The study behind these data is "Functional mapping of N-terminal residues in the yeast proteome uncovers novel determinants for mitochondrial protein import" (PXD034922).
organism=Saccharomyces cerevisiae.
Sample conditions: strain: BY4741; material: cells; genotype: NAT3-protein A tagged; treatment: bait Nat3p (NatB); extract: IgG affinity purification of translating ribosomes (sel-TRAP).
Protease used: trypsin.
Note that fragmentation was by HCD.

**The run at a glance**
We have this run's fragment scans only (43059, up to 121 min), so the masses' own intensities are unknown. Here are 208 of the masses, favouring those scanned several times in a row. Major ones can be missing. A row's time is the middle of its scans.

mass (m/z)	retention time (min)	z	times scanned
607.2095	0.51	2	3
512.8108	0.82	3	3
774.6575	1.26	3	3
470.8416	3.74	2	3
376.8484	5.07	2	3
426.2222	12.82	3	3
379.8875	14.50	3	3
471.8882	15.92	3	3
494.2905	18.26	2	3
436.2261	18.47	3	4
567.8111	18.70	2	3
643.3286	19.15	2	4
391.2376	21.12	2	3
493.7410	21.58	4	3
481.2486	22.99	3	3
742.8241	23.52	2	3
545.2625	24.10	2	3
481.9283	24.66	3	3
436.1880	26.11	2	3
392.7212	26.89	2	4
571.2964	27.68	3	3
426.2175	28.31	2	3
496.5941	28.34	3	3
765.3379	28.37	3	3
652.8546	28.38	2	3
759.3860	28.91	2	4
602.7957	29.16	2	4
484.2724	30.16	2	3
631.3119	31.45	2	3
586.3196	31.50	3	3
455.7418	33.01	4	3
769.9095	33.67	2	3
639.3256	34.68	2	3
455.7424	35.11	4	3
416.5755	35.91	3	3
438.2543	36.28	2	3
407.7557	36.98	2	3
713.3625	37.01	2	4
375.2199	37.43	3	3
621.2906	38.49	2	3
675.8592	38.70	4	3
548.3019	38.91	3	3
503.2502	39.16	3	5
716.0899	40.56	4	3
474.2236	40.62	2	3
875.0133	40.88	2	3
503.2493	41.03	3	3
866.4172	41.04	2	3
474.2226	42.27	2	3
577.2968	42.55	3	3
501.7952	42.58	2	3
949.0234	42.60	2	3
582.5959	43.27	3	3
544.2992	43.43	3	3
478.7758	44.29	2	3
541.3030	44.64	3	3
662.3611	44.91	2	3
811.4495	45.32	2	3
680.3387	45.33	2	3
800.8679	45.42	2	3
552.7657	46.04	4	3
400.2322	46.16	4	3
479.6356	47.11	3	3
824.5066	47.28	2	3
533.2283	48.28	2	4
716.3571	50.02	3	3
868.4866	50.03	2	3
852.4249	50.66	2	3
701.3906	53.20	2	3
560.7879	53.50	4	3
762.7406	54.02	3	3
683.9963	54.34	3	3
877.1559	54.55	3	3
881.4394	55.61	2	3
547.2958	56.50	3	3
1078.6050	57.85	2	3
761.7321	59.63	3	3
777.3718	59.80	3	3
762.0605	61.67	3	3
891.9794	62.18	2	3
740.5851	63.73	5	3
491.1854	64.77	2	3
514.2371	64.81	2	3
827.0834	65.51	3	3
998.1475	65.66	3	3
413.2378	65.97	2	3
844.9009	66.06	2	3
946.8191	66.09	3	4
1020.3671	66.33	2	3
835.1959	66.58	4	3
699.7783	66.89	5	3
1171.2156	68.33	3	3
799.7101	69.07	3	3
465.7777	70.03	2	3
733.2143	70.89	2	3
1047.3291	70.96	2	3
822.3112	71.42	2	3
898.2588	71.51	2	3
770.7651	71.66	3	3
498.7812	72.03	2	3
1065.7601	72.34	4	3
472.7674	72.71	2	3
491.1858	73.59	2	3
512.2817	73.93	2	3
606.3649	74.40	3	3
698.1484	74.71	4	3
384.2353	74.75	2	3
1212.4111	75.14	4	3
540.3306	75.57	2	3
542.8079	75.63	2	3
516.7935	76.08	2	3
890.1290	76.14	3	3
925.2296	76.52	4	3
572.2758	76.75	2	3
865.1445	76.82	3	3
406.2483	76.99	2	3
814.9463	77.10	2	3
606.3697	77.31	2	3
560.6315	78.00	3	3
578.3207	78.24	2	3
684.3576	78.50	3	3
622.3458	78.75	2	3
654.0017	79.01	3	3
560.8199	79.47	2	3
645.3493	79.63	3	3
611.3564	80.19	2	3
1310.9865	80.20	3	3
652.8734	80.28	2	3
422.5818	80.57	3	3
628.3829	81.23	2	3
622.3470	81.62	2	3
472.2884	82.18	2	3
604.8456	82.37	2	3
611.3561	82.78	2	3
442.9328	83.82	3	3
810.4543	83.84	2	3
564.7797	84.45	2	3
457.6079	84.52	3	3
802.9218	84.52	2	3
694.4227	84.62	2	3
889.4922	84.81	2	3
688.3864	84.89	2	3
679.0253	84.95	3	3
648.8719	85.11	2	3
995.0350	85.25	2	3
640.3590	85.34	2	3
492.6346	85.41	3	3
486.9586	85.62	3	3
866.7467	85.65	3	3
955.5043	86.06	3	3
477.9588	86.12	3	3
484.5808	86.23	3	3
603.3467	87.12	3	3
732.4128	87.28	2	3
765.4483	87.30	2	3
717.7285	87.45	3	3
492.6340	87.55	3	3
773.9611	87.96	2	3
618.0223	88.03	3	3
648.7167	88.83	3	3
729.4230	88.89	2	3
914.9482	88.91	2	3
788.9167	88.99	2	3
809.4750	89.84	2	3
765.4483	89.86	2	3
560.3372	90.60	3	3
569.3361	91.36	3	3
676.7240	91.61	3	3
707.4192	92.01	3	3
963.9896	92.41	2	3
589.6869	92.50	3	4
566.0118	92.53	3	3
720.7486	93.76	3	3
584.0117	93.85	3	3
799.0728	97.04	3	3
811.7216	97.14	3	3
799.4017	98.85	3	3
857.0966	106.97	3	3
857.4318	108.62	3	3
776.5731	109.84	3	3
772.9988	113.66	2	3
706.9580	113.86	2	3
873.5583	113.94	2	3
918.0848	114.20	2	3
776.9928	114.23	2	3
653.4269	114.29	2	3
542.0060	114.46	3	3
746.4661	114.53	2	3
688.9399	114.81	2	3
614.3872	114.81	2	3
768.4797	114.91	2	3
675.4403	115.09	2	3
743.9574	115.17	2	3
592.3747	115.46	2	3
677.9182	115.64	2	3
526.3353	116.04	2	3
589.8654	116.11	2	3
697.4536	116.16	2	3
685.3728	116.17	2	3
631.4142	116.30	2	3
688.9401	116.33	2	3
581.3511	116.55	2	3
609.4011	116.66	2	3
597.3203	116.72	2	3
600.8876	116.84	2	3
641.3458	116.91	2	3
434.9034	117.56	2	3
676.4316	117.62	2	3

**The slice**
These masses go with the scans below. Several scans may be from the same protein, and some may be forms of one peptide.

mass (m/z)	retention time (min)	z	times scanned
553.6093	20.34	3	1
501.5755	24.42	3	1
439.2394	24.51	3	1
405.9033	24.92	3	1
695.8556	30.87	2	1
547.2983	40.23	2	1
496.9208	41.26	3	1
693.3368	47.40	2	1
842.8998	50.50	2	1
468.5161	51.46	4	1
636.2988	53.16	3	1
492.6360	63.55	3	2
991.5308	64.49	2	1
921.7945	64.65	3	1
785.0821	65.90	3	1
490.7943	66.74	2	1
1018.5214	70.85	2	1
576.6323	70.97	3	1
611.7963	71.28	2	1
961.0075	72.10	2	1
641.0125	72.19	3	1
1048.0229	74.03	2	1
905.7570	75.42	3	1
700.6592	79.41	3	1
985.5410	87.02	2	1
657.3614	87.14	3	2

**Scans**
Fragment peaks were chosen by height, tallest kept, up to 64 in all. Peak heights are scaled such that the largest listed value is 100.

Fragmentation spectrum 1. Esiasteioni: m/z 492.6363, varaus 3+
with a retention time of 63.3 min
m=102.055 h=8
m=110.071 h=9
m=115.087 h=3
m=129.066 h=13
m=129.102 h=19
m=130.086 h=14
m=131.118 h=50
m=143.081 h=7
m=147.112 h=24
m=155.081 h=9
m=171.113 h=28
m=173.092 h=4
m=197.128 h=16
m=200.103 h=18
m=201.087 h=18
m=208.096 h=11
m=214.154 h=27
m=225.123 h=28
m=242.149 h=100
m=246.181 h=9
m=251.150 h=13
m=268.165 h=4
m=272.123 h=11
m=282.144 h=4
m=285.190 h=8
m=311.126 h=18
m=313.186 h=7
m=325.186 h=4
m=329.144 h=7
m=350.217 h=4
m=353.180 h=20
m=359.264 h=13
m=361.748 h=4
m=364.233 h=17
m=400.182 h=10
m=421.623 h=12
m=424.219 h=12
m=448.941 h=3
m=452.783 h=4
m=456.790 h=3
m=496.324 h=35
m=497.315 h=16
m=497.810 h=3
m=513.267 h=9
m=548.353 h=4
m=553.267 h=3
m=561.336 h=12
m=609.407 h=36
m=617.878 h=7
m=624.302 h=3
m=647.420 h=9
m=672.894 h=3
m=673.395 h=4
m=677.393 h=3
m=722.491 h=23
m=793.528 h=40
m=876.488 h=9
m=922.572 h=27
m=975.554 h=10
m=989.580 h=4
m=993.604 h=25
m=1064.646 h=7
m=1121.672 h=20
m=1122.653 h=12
Assignment: IQIGAAEAILHLVK - confident, 99%
Protein: GTPase-activating protein BEM2/IPL2 (BEM2, P39960)
Fragment annotation: b2+ (242.149) | y7+ (793.528) | y5+ (609.407) | y4+ (496.324) | b2-NH3+ (225.123) | internal IG (171.113) | y8+ (922.572) | a2+ (214.154) | y9+ (993.604) | y1+ (147.112) | y6+ (722.491) | y11+ (1121.672) | y1-H2O+ (129.102) | internal AE (201.087) | internal GAA (200.103) | internal ILH (364.233) | y1-NH3+ (130.086) | y3+ (359.264) | internal LH (251.150) | internal GA (129.066) | y11++ (561.336) | internal AAE (272.123) | imm(H) (110.071) | y2+ (246.181) | imm(E) (102.055) | y12++ (617.878) | internal GAAE (329.144) | internal AA (143.081) | internal IGAA (313.186) | y10+ (1064.646) | y13-NH3++ (673.395) | y8-H2O++ (452.783) | internal AE-CO (173.092) | y6++ (361.748) | internal HLV (350.217) | internal AA-CO (115.087)

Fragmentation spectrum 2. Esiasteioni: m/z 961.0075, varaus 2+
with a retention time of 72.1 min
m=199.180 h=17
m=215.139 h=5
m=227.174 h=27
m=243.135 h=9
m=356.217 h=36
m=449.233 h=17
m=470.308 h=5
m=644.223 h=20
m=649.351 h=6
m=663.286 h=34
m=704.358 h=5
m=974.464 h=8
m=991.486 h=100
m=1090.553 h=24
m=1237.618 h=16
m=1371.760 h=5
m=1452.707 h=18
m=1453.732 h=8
Assignment: LLEISQFVPNMSITNSK - confident, 99%
Protein: GTPase-activating protein BEM2/IPL2 (BEM2, P39960)
Fragment annotation: y9+ (991.486) | b3+ (356.217) | b2+ (227.174) | y10+ (1090.553) | y13+ (1452.707) | y4+ (449.233) | a2+ (199.180) | y11+ (1237.618) | internal LE (243.135) | y9-NH3+ (974.464) | y6+ (649.351) | internal IT (215.139)

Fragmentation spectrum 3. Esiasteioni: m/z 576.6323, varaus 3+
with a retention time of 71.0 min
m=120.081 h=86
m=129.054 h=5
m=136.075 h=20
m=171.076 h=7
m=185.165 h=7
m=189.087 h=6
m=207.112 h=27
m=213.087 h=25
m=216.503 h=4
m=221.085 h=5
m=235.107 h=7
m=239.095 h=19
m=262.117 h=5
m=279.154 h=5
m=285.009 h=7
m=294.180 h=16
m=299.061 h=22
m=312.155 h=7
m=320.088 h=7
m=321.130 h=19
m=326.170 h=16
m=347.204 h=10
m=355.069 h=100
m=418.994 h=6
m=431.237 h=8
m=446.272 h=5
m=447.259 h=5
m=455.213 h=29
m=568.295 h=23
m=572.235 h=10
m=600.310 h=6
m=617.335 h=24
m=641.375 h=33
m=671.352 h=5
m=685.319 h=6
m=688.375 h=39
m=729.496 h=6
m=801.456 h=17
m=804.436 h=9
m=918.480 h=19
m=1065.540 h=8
Assignment: ESLVSFFNYPLHFK - probable, 90%
Protein: GTPase-activating protein BEM2/IPL2 (BEM2, P39960)
Fragment annotation: imm(F) (120.081) | y5+ (641.375) | imm(Y) (136.075) | y7+ (918.480) | y2+ (294.180) | y6+ (804.436) | y3+ (431.237) | y8+ (1065.540) | b3-H2O+ (312.155) | a2+ (189.087) | internal LVSF (447.259)

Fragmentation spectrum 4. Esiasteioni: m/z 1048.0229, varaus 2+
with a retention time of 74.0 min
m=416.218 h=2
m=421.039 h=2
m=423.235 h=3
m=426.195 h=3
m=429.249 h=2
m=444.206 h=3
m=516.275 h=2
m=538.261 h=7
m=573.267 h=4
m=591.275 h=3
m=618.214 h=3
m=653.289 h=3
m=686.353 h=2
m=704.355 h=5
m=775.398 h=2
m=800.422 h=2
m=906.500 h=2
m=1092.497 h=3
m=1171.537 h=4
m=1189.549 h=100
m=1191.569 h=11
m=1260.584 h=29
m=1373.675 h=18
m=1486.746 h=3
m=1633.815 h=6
Assignment: STSSVFILAPPNLDDDFTR - confident, 99%
Protein: GTPase-activating protein BEM2/IPL2 (BEM2, P39960)
Fragment annotation: y10+ (1189.549) | y11+ (1260.584) | y12+ (1373.675) | y4+ (538.261) | y14+ (1633.815) | b7-H2O+ (704.355) | y10-H2O+ (1171.537) | y3+ (423.235) | b5-H2O+ (444.206) | y13+ (1486.746) | y9+ (1092.497) | y5+ (653.289) | b6-H2O+ (591.275) | b9+ (906.500)

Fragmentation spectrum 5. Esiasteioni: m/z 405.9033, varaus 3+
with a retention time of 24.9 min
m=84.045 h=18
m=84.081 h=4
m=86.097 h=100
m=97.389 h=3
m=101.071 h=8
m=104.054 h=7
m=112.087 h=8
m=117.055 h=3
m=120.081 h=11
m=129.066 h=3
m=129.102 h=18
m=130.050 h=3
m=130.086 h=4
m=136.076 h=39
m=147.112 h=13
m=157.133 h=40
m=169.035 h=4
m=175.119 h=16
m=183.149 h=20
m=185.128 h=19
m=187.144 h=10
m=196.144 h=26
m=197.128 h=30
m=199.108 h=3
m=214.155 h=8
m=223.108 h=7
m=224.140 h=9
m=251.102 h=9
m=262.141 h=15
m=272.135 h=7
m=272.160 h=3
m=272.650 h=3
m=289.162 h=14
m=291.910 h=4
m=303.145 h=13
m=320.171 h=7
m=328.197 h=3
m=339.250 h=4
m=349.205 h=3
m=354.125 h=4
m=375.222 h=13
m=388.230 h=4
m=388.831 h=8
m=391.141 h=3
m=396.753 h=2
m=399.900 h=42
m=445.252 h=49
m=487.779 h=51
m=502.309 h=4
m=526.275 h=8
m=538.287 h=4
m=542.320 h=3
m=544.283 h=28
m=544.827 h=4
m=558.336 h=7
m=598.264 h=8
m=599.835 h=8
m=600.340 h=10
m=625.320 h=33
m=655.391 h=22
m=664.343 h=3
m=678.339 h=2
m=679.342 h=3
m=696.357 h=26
Assignment: QLYRPIGVNR - confident, 99%
Protein: GTPase-activating protein BEM2/IPL2 (BEM2, P39960)
Fragment annotation: imm(L/I) (86.097) | y8++ (487.779) | y4+ (445.252) | prec-H2O+++ (399.900) | imm(Y) (136.076) | b4-NH3+ (544.283) | y6+ (655.391) | imm(Q-NH3) (84.045) | y1+ (175.119) | y2+ (289.162) | b2-H2O+ (224.140) | imm(R-NH3) (112.087) | a2+ (214.155) | a1+ (101.071) | y2-NH3+ (272.135) | y5+ (558.336) | internal YR (320.171) | y3+ (388.230) | y6++ (328.197) | b4-NH3++ (272.650)
Likely interfering peptide: LASYLDK/2 at m/z 405.22, with y1+ (147.112) | b2+ (185.128) | y2+ (262.141) | b3+ (272.160) | y3+ (375.222) | y4+ (538.287) | y5+ (625.320) | y6+ (696.357)

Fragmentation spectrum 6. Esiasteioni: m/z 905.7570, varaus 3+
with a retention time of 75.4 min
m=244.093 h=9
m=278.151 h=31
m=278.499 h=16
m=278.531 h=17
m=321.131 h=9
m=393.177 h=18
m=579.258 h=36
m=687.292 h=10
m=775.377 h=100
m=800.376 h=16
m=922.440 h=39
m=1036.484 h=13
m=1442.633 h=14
Assignment: INEDTNLVSSSLYDQNFPVWDMK - probable, 90%
Protein: GTPase-activating protein BEM2/IPL2 (BEM2, P39960)
Fragment annotation: y6+ (775.377) | y7+ (922.440) | y4+ (579.258) | y2+ (278.151) | y3+ (393.177) | b7+ (800.376) | y11+ (1442.633) | y8+ (1036.484) | b6+ (687.292) | internal NE (244.093)

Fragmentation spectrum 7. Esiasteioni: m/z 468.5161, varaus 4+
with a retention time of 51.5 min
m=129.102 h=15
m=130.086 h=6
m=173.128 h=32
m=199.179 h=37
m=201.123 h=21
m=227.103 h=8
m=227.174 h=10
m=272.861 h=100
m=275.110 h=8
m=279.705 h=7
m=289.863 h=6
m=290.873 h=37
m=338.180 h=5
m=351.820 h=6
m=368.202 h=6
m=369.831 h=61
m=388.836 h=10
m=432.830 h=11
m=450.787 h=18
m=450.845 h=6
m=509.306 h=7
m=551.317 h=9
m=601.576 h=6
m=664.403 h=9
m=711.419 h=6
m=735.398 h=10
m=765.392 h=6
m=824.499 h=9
Assignment: LLISHLFPTNPEFSKK - probable, 90%
Protein: GTPase-activating protein BEM2/IPL2 (BEM2, P39960)
Fragment annotation: a2+ (199.179) | y1-H2O+ (129.102) | b2+ (227.174) | y6+ (735.398) | b7+ (824.499) | y4+ (509.306) | y6++ (368.202) | y1-NH3+ (130.086)

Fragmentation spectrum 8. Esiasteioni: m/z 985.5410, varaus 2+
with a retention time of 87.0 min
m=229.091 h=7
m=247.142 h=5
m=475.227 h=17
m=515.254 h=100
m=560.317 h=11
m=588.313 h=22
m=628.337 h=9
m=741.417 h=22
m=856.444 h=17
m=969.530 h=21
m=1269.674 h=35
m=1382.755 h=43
Assignment: FVNNIISNVLDLIPNER - confident, 99%
Protein: GTPase-activating protein BEM2/IPL2 (BEM2, P39960)
Fragment annotation: y4+ (515.254) | y12+ (1382.755) | y11+ (1269.674) | b5+ (588.313) | y6+ (741.417) | y8+ (969.530) | y7+ (856.444) | b4+ (475.227) | a5+ (560.317) | y5+ (628.337) | internal NN (229.091) | b2+ (247.142)

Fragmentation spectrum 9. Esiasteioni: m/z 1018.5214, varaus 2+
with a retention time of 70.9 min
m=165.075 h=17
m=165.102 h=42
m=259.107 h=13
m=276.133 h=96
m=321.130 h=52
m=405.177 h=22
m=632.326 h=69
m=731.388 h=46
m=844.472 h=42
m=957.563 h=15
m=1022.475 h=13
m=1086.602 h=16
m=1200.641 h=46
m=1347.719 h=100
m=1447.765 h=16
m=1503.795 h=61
Assignment: FQEQGVFNEILVNEIEK - confident, 99%
Protein: GTPase-activating protein BEM2/IPL2 (BEM2, P39960)
Fragment annotation: y11+ (1347.719) | b2+ (276.133) | y5+ (632.326) | y13+ (1503.795) | y10+ (1200.641) | y6+ (731.388) | y7+ (844.472) | b3+ (405.177) | y9+ (1086.602) | y8+ (957.563) | b2-NH3+ (259.107)

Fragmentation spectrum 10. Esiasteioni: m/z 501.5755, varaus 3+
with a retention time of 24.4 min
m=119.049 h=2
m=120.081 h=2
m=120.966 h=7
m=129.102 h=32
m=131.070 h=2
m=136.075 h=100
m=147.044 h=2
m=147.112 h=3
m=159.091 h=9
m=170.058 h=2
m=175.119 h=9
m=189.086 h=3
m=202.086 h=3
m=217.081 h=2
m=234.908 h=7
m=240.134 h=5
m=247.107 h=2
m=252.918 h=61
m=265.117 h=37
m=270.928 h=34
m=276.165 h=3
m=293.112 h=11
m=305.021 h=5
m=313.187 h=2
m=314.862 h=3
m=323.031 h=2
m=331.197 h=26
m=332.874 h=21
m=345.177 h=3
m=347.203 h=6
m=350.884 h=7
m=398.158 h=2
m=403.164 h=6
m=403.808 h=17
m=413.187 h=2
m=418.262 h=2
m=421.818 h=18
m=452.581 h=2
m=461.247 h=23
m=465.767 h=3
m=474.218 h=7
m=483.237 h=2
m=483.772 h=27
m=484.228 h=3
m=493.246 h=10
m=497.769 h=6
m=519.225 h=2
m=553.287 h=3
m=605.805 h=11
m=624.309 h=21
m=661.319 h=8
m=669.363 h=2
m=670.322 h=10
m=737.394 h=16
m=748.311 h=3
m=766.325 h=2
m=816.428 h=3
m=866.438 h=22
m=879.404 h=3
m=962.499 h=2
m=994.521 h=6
Assignment: YESEKELYNATR - confident, 99%
Protein: Non-histone chromosomal protein 6B (NHP6B, P11633)
Fragment annotation: imm(Y) (136.075) | a2+ (265.117) | y4+ (461.247) | y7+ (866.438) | y5+ (624.309) | y6+ (737.394) | b2+ (293.112) | y10++ (605.805) | y11++ (670.322) | y1+ (175.119) | y11-H2O++ (661.319) | internal ESEK (474.218) | y3+ (347.203) | y8++ (497.769) | y8+ (994.521) | internal ES-CO (189.086) | b6-H2O+ (748.311) | y9-H2O++ (553.287) | b7+ (879.404) | y2+ (276.165) | internal SEK (345.177) | b6+ (766.325) | internal ES (217.081)

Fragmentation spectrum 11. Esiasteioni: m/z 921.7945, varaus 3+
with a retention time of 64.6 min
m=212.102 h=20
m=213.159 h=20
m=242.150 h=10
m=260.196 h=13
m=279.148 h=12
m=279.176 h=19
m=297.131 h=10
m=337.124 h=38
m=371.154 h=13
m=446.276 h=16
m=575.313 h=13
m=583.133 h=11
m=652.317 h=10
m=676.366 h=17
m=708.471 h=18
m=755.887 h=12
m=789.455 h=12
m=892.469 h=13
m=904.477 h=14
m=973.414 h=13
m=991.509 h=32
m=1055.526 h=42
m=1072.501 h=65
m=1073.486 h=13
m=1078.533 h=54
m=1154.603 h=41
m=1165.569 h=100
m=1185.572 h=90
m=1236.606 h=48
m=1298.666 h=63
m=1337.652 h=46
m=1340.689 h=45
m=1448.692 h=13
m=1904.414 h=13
Assignment: IVMQNGHEYLIQTASSSDLTEWIK - confident, 99%
Protein: GTPase-activating protein BEM2/IPL2 (BEM2, P39960)
Fragment annotation: y10+ (1165.569) | b10+ (1185.572) | b9+ (1072.501) | b11+ (1298.666) | y9+ (1078.533) | y11+ (1236.606) | y12+ (1337.652) | y8+ (991.509) | b2+ (213.159) | y5+ (676.366) | y3+ (446.276) | y7+ (904.477) | y13-NH3+ (1448.692) | y4+ (575.313) | y2+ (260.196) | y6+ (789.455) | internal IQ (242.150)

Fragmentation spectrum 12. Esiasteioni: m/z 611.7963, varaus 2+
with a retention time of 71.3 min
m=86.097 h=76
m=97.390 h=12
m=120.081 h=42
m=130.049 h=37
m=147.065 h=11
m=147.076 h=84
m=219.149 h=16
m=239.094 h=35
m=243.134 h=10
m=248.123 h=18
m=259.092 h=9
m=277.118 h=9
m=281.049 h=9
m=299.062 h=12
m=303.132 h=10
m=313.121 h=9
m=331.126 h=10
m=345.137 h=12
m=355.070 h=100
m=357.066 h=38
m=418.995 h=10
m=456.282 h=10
Assignment: EFLEEIVDTQ - probable, 90%
Protein: SAGA complex subunit SUS1 (SUS1, Q6WNK7)
Fragment annotation: y1+ (147.076) | imm(L/I) (86.097) | imm(F) (120.081) | y1-NH3+ (130.049) | y2+ (248.123) | y3-H2O+ (345.137) | internal LE (243.134) | b2+ (277.118) | internal EE (259.092)

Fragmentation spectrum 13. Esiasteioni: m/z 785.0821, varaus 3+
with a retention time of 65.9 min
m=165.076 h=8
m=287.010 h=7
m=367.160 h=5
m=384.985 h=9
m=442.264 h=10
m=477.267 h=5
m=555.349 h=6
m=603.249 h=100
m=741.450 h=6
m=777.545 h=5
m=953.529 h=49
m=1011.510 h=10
Assignment: GKPGPDSATSLFELPDSVIPTPK - possible, 60%
Protein: Phosphate system positive regulatory protein PHO4 (PHO4, P07270), if the peptide is right
Fragment annotation: y9+ (953.529) | b11+ (1011.510) | y4+ (442.264) | y5+ (555.349) | y7+ (741.450) | y9++ (477.267) | internal PGPD (367.160)

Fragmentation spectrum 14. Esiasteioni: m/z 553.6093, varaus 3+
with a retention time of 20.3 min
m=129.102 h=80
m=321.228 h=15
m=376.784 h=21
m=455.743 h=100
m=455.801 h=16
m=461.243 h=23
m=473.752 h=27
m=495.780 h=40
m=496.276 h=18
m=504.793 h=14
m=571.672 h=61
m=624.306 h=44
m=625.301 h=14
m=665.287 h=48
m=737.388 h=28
Compared with scan 10, this peptide measures about 156.10 Da heavier. Recurring here: scan 10's y4+, y5+ and y6+.
Assignment: RYESEKELYNATR - probable, 90%
Protein: Non-histone chromosomal protein 6B (NHP6B, P11633)
Fragment annotation: b5+ (665.287) | y5+ (624.306) | y6+ (737.388) | y4+ (461.243)

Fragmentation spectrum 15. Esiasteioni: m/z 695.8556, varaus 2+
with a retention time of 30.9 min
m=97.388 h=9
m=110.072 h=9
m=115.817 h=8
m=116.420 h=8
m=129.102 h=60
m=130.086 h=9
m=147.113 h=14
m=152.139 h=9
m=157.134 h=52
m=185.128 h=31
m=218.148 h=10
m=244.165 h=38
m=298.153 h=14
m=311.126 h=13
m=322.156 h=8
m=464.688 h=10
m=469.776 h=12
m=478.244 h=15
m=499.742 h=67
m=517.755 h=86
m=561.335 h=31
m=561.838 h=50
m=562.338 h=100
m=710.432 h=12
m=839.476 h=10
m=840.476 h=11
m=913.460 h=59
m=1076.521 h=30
Assignment: KWYPSEDVAAPK - probable, 90%
Protein: Large ribosomal subunit protein eL6B (RPL6B, P05739)
Fragment annotation: y1-H2O+ (129.102) | y9+ (913.460) | y2+ (244.165) | b3+ (478.244) | b2-NH3+ (298.153) | y1+ (147.113) | y1-NH3+ (130.086)

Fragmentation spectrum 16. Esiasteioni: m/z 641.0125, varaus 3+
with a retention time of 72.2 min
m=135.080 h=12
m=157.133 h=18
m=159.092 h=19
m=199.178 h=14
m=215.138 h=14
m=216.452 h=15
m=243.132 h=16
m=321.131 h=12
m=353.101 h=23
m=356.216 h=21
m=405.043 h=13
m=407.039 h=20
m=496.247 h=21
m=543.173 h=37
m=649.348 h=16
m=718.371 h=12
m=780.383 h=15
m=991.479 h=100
Same neutral mass as scan 2, at another charge and at about the same time. The peaks in common include scan 2's b3+, y6+ and y9+.
Assignment: LLEISQFVPNMSITNSK - probable, 90%
Protein: GTPase-activating protein BEM2/IPL2 (BEM2, P39960)
Fragment annotation: y9+ (991.479) | y9++ (496.247) | b3+ (356.216) | y6+ (649.348) | internal LE (243.132) | y7+ (780.383) | internal IT (215.138) | a2+ (199.178)

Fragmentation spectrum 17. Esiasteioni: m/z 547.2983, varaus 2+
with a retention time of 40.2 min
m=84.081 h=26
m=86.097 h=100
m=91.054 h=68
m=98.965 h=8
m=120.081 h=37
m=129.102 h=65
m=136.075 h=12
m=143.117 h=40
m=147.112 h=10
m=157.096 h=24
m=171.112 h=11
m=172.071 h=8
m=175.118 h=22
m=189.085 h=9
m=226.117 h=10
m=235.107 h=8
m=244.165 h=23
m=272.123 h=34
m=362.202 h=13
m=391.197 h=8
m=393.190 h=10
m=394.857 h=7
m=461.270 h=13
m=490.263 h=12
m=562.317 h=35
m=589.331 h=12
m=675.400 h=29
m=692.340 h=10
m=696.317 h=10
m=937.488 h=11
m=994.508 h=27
Assignment: VGDFITVNTK - confident, 99%
Protein: Phosphate system positive regulatory protein PHO4 (PHO4, P07270)
Fragment annotation: imm(L/I) (86.097) | a2+ (129.102) | imm(F) (120.081) | y5+ (562.317) | b3+ (272.123) | y6+ (675.400) | y9+ (994.508) | imm(K-NH3) (84.081) | b2+ (157.096) | y3+ (362.202) | y4+ (461.270) | y8+ (937.488) | y1+ (147.112)

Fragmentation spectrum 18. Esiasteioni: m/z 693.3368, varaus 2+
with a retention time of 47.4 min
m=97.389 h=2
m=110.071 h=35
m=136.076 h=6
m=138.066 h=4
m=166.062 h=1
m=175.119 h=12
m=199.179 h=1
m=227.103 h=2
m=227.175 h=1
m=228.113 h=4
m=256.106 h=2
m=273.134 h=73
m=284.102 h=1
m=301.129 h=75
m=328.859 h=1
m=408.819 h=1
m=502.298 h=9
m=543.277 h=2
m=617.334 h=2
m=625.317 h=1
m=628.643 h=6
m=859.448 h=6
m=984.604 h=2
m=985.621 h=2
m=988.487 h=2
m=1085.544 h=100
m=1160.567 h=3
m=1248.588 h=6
Assignment: HYPEIEDLVDR - confident, 99%
Protein: Large ribosomal subunit protein uL10 (RPP0, P05317)
Fragment annotation: y9+ (1085.544) | b2+ (301.129) | a2+ (273.134) | imm(H) (110.071) | y1+ (175.119) | y4+ (502.298) | y7+ (859.448) | imm(Y) (136.076) | y9++ (543.277) | y8+ (988.487) | internal PE (227.103)

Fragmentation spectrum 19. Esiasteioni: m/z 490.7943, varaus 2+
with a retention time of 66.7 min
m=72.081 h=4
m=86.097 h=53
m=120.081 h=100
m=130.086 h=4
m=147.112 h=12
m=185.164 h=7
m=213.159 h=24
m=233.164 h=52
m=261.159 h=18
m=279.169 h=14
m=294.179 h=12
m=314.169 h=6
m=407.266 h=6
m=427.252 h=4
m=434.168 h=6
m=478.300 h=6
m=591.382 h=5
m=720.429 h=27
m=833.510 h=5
Assignment: FLEIALFK - confident, 99%
Protein: DNA-directed RNA polymerase III subunit RPC1 (RPO31, P04051)
Fragment annotation: imm(F) (120.081) | imm(L/I) (86.097) | a2+ (233.164) | y6+ (720.429) | b2+ (261.159) | y2+ (294.179) | y1+ (147.112) | internal EIA (314.169) | y3+ (407.266) | y4+ (478.300) | y7+ (833.510) | y5+ (591.382) | internal LEIA (427.252) | y1-NH3+ (130.086)

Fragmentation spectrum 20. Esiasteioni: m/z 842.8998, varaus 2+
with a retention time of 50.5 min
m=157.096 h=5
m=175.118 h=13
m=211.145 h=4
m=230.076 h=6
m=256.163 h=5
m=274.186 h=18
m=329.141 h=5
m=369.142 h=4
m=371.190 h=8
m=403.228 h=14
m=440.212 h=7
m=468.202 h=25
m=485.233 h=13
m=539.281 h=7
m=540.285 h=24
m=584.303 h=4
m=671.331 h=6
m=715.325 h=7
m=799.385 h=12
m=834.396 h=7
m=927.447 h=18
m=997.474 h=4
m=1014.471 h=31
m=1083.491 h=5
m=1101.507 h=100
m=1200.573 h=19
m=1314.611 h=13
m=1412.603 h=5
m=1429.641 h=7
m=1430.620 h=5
Assignment: VGVDNVSSQQMHEVR - probable, 90%
Protein: Large ribosomal subunit protein uL10 (RPP0, P05317)
Fragment annotation: y9+ (1101.507) | b5-NH3+ (468.202) | y4+ (540.285) | y10+ (1200.573) | y7+ (927.447) | y2+ (274.186) | y3+ (403.228) | y1+ (175.118) | y11+ (1314.611) | b5+ (485.233) | y6+ (799.385) | b4+ (371.190) | y12++ (715.325) | y12+ (1429.641) | prec-NH3++ (834.396) | internal DN (230.076) | b7+ (671.331) | b2+ (157.096) | y12-NH3+ (1412.603) | y9-H2O+ (1083.491) | b3+ (256.163) | internal VDN (329.141) | b6+ (584.303)

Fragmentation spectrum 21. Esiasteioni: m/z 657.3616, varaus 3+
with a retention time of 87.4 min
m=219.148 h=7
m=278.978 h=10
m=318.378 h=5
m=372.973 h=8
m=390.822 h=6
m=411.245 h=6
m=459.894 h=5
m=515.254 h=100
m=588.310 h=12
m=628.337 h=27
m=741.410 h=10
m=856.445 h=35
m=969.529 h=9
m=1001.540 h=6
The same neutral mass as scan 8, at another charge and at about the same time. Recurring here: scan 8's b5+, y4+, y5+, y7+ and y8+.
Assignment: FVNNIISNVLDLIPNER - probable, 90%
Protein: GTPase-activating protein BEM2/IPL2 (BEM2, P39960)
Fragment annotation: y4+ (515.254) | y7+ (856.445) | y5+ (628.337) | b5+ (588.310) | y8+ (969.529) | a2+ (219.148) | b9+ (1001.540)

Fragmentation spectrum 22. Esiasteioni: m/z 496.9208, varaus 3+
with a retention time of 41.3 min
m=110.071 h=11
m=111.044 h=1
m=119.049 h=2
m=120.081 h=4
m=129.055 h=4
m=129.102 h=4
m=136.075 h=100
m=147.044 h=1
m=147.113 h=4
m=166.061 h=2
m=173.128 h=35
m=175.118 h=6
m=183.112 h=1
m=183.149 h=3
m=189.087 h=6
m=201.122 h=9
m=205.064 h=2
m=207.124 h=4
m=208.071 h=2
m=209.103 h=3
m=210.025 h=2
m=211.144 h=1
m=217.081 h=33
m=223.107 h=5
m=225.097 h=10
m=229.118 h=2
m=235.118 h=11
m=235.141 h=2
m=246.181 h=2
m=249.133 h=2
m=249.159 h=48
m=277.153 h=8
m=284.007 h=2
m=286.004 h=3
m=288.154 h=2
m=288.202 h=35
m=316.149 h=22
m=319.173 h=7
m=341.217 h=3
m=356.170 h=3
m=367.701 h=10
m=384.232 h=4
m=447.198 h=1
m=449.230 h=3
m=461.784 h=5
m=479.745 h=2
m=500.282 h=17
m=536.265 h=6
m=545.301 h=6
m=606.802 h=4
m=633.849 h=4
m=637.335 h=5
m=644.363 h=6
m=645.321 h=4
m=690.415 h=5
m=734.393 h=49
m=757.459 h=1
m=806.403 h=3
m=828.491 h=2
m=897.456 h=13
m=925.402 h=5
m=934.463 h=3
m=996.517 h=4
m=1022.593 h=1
Assignment: YLSEVYPHPDLR - confident, 99%
Protein: GTPase-activating protein BEM2/IPL2 (BEM2, P39960)
Fragment annotation: imm(Y) (136.075) | y6+ (734.393) | a2+ (249.159) | y2+ (288.202) | internal LS-CO (173.128) | internal SE (217.081) | internal SEV (316.149) | y4+ (500.282) | y7+ (897.456) | imm(H) (110.071) | internal PH (235.118) | y6++ (367.701) | internal LS (201.122) | b2+ (277.153) | y5++ (319.173) | internal SE-CO (189.087) | y1+ (175.118) | y5+ (637.335) | internal PH-CO (207.124) | y8+ (996.517) | y10++ (606.802) | y7++ (449.230) | internal EV (229.118) | internal PHPD (447.198) | internal LS-H2O (183.112)

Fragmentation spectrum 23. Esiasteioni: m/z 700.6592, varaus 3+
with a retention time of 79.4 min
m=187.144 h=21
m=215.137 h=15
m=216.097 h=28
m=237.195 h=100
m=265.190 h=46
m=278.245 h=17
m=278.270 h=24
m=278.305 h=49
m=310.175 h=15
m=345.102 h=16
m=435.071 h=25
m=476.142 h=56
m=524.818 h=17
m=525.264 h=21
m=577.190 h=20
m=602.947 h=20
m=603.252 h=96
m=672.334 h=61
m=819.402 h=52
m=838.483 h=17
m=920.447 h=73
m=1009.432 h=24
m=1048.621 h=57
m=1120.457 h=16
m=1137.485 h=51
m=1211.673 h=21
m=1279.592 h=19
Assignment: LTMDNDIFTETFFNTYK - probable, 90%
Protein: GTPase-activating protein BEM2/IPL2 (BEM2, P39960)
Fragment annotation: y7+ (920.447) | y5+ (672.334) | internal MDND (476.142) | y6+ (819.402) | a2+ (187.144) | y4+ (525.264) | y10-H2O+ (1279.592) | internal DND (345.102) | y2+ (310.175) | b2+ (215.137)

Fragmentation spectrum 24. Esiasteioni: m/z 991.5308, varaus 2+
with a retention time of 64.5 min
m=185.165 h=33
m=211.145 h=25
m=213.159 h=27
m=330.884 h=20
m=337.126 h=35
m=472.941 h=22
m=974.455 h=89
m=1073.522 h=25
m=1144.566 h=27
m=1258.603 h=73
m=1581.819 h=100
Assignment: VISTPIINAVLVNDNDER - probable, 90%
Protein: DNA-directed RNA polymerase III subunit RPC1 (RPO31, P04051)
Fragment annotation: y14+ (1581.819) | y8+ (974.455) | y11+ (1258.603) | a2+ (185.165) | b2+ (213.159) | y10+ (1144.566) | internal PI (211.145) | y9+ (1073.522)

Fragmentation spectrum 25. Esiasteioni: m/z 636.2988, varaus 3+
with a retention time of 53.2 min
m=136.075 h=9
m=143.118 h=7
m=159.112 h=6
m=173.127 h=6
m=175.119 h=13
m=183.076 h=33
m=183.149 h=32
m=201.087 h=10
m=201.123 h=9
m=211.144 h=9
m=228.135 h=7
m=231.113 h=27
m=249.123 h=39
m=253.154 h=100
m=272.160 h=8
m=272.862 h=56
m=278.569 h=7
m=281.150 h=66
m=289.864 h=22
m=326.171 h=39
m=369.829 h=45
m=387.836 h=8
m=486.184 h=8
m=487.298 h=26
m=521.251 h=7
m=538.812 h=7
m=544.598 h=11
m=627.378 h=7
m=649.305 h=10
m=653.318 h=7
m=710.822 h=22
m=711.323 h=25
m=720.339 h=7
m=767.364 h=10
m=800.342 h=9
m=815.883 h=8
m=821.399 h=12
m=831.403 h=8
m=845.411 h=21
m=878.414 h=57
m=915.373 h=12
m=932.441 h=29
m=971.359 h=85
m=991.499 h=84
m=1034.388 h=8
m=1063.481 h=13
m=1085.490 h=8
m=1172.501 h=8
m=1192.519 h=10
Assignment: EFPLDIEMSDENPSKR - confident, 99%
Protein: GTPase-activating protein BEM2/IPL2 (BEM2, P39960)
Fragment annotation: a2+ (249.123) | y8+ (932.441) | y4+ (487.298) | y12++ 13C (711.323) | y12++ (710.822) | y7+ (845.411) | y1+ (175.119) | y9+ (1063.481) | y13++ (767.364) | y10+ (1192.519) | y14++ (815.883)

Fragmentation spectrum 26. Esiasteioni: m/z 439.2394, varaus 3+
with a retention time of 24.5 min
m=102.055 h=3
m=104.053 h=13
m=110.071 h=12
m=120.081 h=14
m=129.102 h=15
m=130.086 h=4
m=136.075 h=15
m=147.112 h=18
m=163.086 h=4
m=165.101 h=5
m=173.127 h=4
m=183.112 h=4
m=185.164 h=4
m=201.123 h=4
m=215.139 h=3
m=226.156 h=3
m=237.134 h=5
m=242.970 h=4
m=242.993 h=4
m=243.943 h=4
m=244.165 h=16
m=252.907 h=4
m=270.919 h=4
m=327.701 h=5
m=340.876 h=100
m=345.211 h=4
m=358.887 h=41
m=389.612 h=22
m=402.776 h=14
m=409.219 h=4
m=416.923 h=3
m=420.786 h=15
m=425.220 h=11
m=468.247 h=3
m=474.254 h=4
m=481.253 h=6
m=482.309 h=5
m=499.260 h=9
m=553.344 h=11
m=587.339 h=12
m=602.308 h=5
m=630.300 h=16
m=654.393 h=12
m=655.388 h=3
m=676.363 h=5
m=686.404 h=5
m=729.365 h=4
Assignment: SRPASMVIETPK - confident, 99%
Protein: GTPase-activating protein BEM2/IPL2 (BEM2, P39960)
Fragment annotation: y1+ (147.112) | y2+ (244.165) | b6+ (630.300) | y1-H2O+ (129.102) | imm(M) (104.053) | y5+ (587.339) | b5+ (499.260) | b5-H2O+ (481.253) | y6+ (686.404) | a6+ (602.308) | y3+ (345.211) | b7+ (729.365) | y4+ (474.254) | y1-NH3+ (130.086) | y2-H2O+ (226.156) | imm(E) (102.055)

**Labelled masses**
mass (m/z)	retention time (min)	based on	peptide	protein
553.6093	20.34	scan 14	RYESEKELYNATR	NHP6B
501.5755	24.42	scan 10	YESEKELYNATR	NHP6B
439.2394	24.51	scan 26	SRPASMVIETPK	BEM2
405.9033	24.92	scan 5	QLYRPIGVNR	BEM2
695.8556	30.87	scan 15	KWYPSEDVAAPK	RPL6B
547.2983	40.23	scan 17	VGDFITVNTK	PHO4
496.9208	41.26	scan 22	YLSEVYPHPDLR	BEM2
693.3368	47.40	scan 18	HYPEIEDLVDR	RPP0
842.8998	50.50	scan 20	VGVDNVSSQQMHEVR	RPP0
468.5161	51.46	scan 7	LLISHLFPTNPEFSKK	BEM2
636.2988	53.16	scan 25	EFPLDIEMSDENPSKR	BEM2
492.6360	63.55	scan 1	IQIGAAEAILHLVK	BEM2
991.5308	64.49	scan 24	VISTPIINAVLVNDNDER	RPO31
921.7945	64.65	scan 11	IVMQNGHEYLIQTASSSDLTEWIK	BEM2
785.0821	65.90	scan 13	GKPGPDSATSLFELPDSVIPTPK (uncertain)	PHO4, if the peptide is right
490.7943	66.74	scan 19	FLEIALFK	RPO31
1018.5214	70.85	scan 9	FQEQGVFNEILVNEIEK	BEM2
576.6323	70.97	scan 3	ESLVSFFNYPLHFK	BEM2
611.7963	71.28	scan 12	EFLEEIVDTQ	SUS1
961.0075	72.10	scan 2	LLEISQFVPNMSITNSK	BEM2
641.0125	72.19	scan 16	LLEISQFVPNMSITNSK	BEM2
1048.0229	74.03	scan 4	STSSVFILAPPNLDDDFTR	BEM2
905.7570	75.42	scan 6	INEDTNLVSSSLYDQNFPVWDMK	BEM2
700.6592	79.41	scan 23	LTMDNDIFTETFFNTYK	BEM2
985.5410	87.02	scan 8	FVNNIISNVLDLIPNER	BEM2
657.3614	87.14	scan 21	FVNNIISNVLDLIPNER	BEM2

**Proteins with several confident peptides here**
- Scans 1, 2, 3, 4, 5, 6, 7, 8, 9, 11, 16, 21, 22, 23, 25 and 26: 14 peptides of GTPase-activating protein BEM2/IPL2 (BEM2, P39960). These scans cover residues 396-407, 650-665, 743-761, 1012-1023, 1142-1158, 1198-1220, 1235-1248, 1321-1330, 1414-1427, 1625-1641, 1650-1682, 1717-1733 and 1918-1941 of its 2167 residues.
- Scans 10 and 14: 2 peptides of Non-histone chromosomal protein 6B (NHP6B, P11633). These scans cover residues 86-98 of its 99 residues.
- Scans 18 and 20: 2 peptides of Large ribosomal subunit protein uL10 (RPP0, P05317). These scans cover residues 28-42 and 256-266 of its 312 residues.
- Scans 19 and 24: 2 peptides of DNA-directed RNA polymerase III subunit RPC1 (RPO31, P04051). These scans cover residues 1070-1077 and 1135-1152 of its 1460 residues.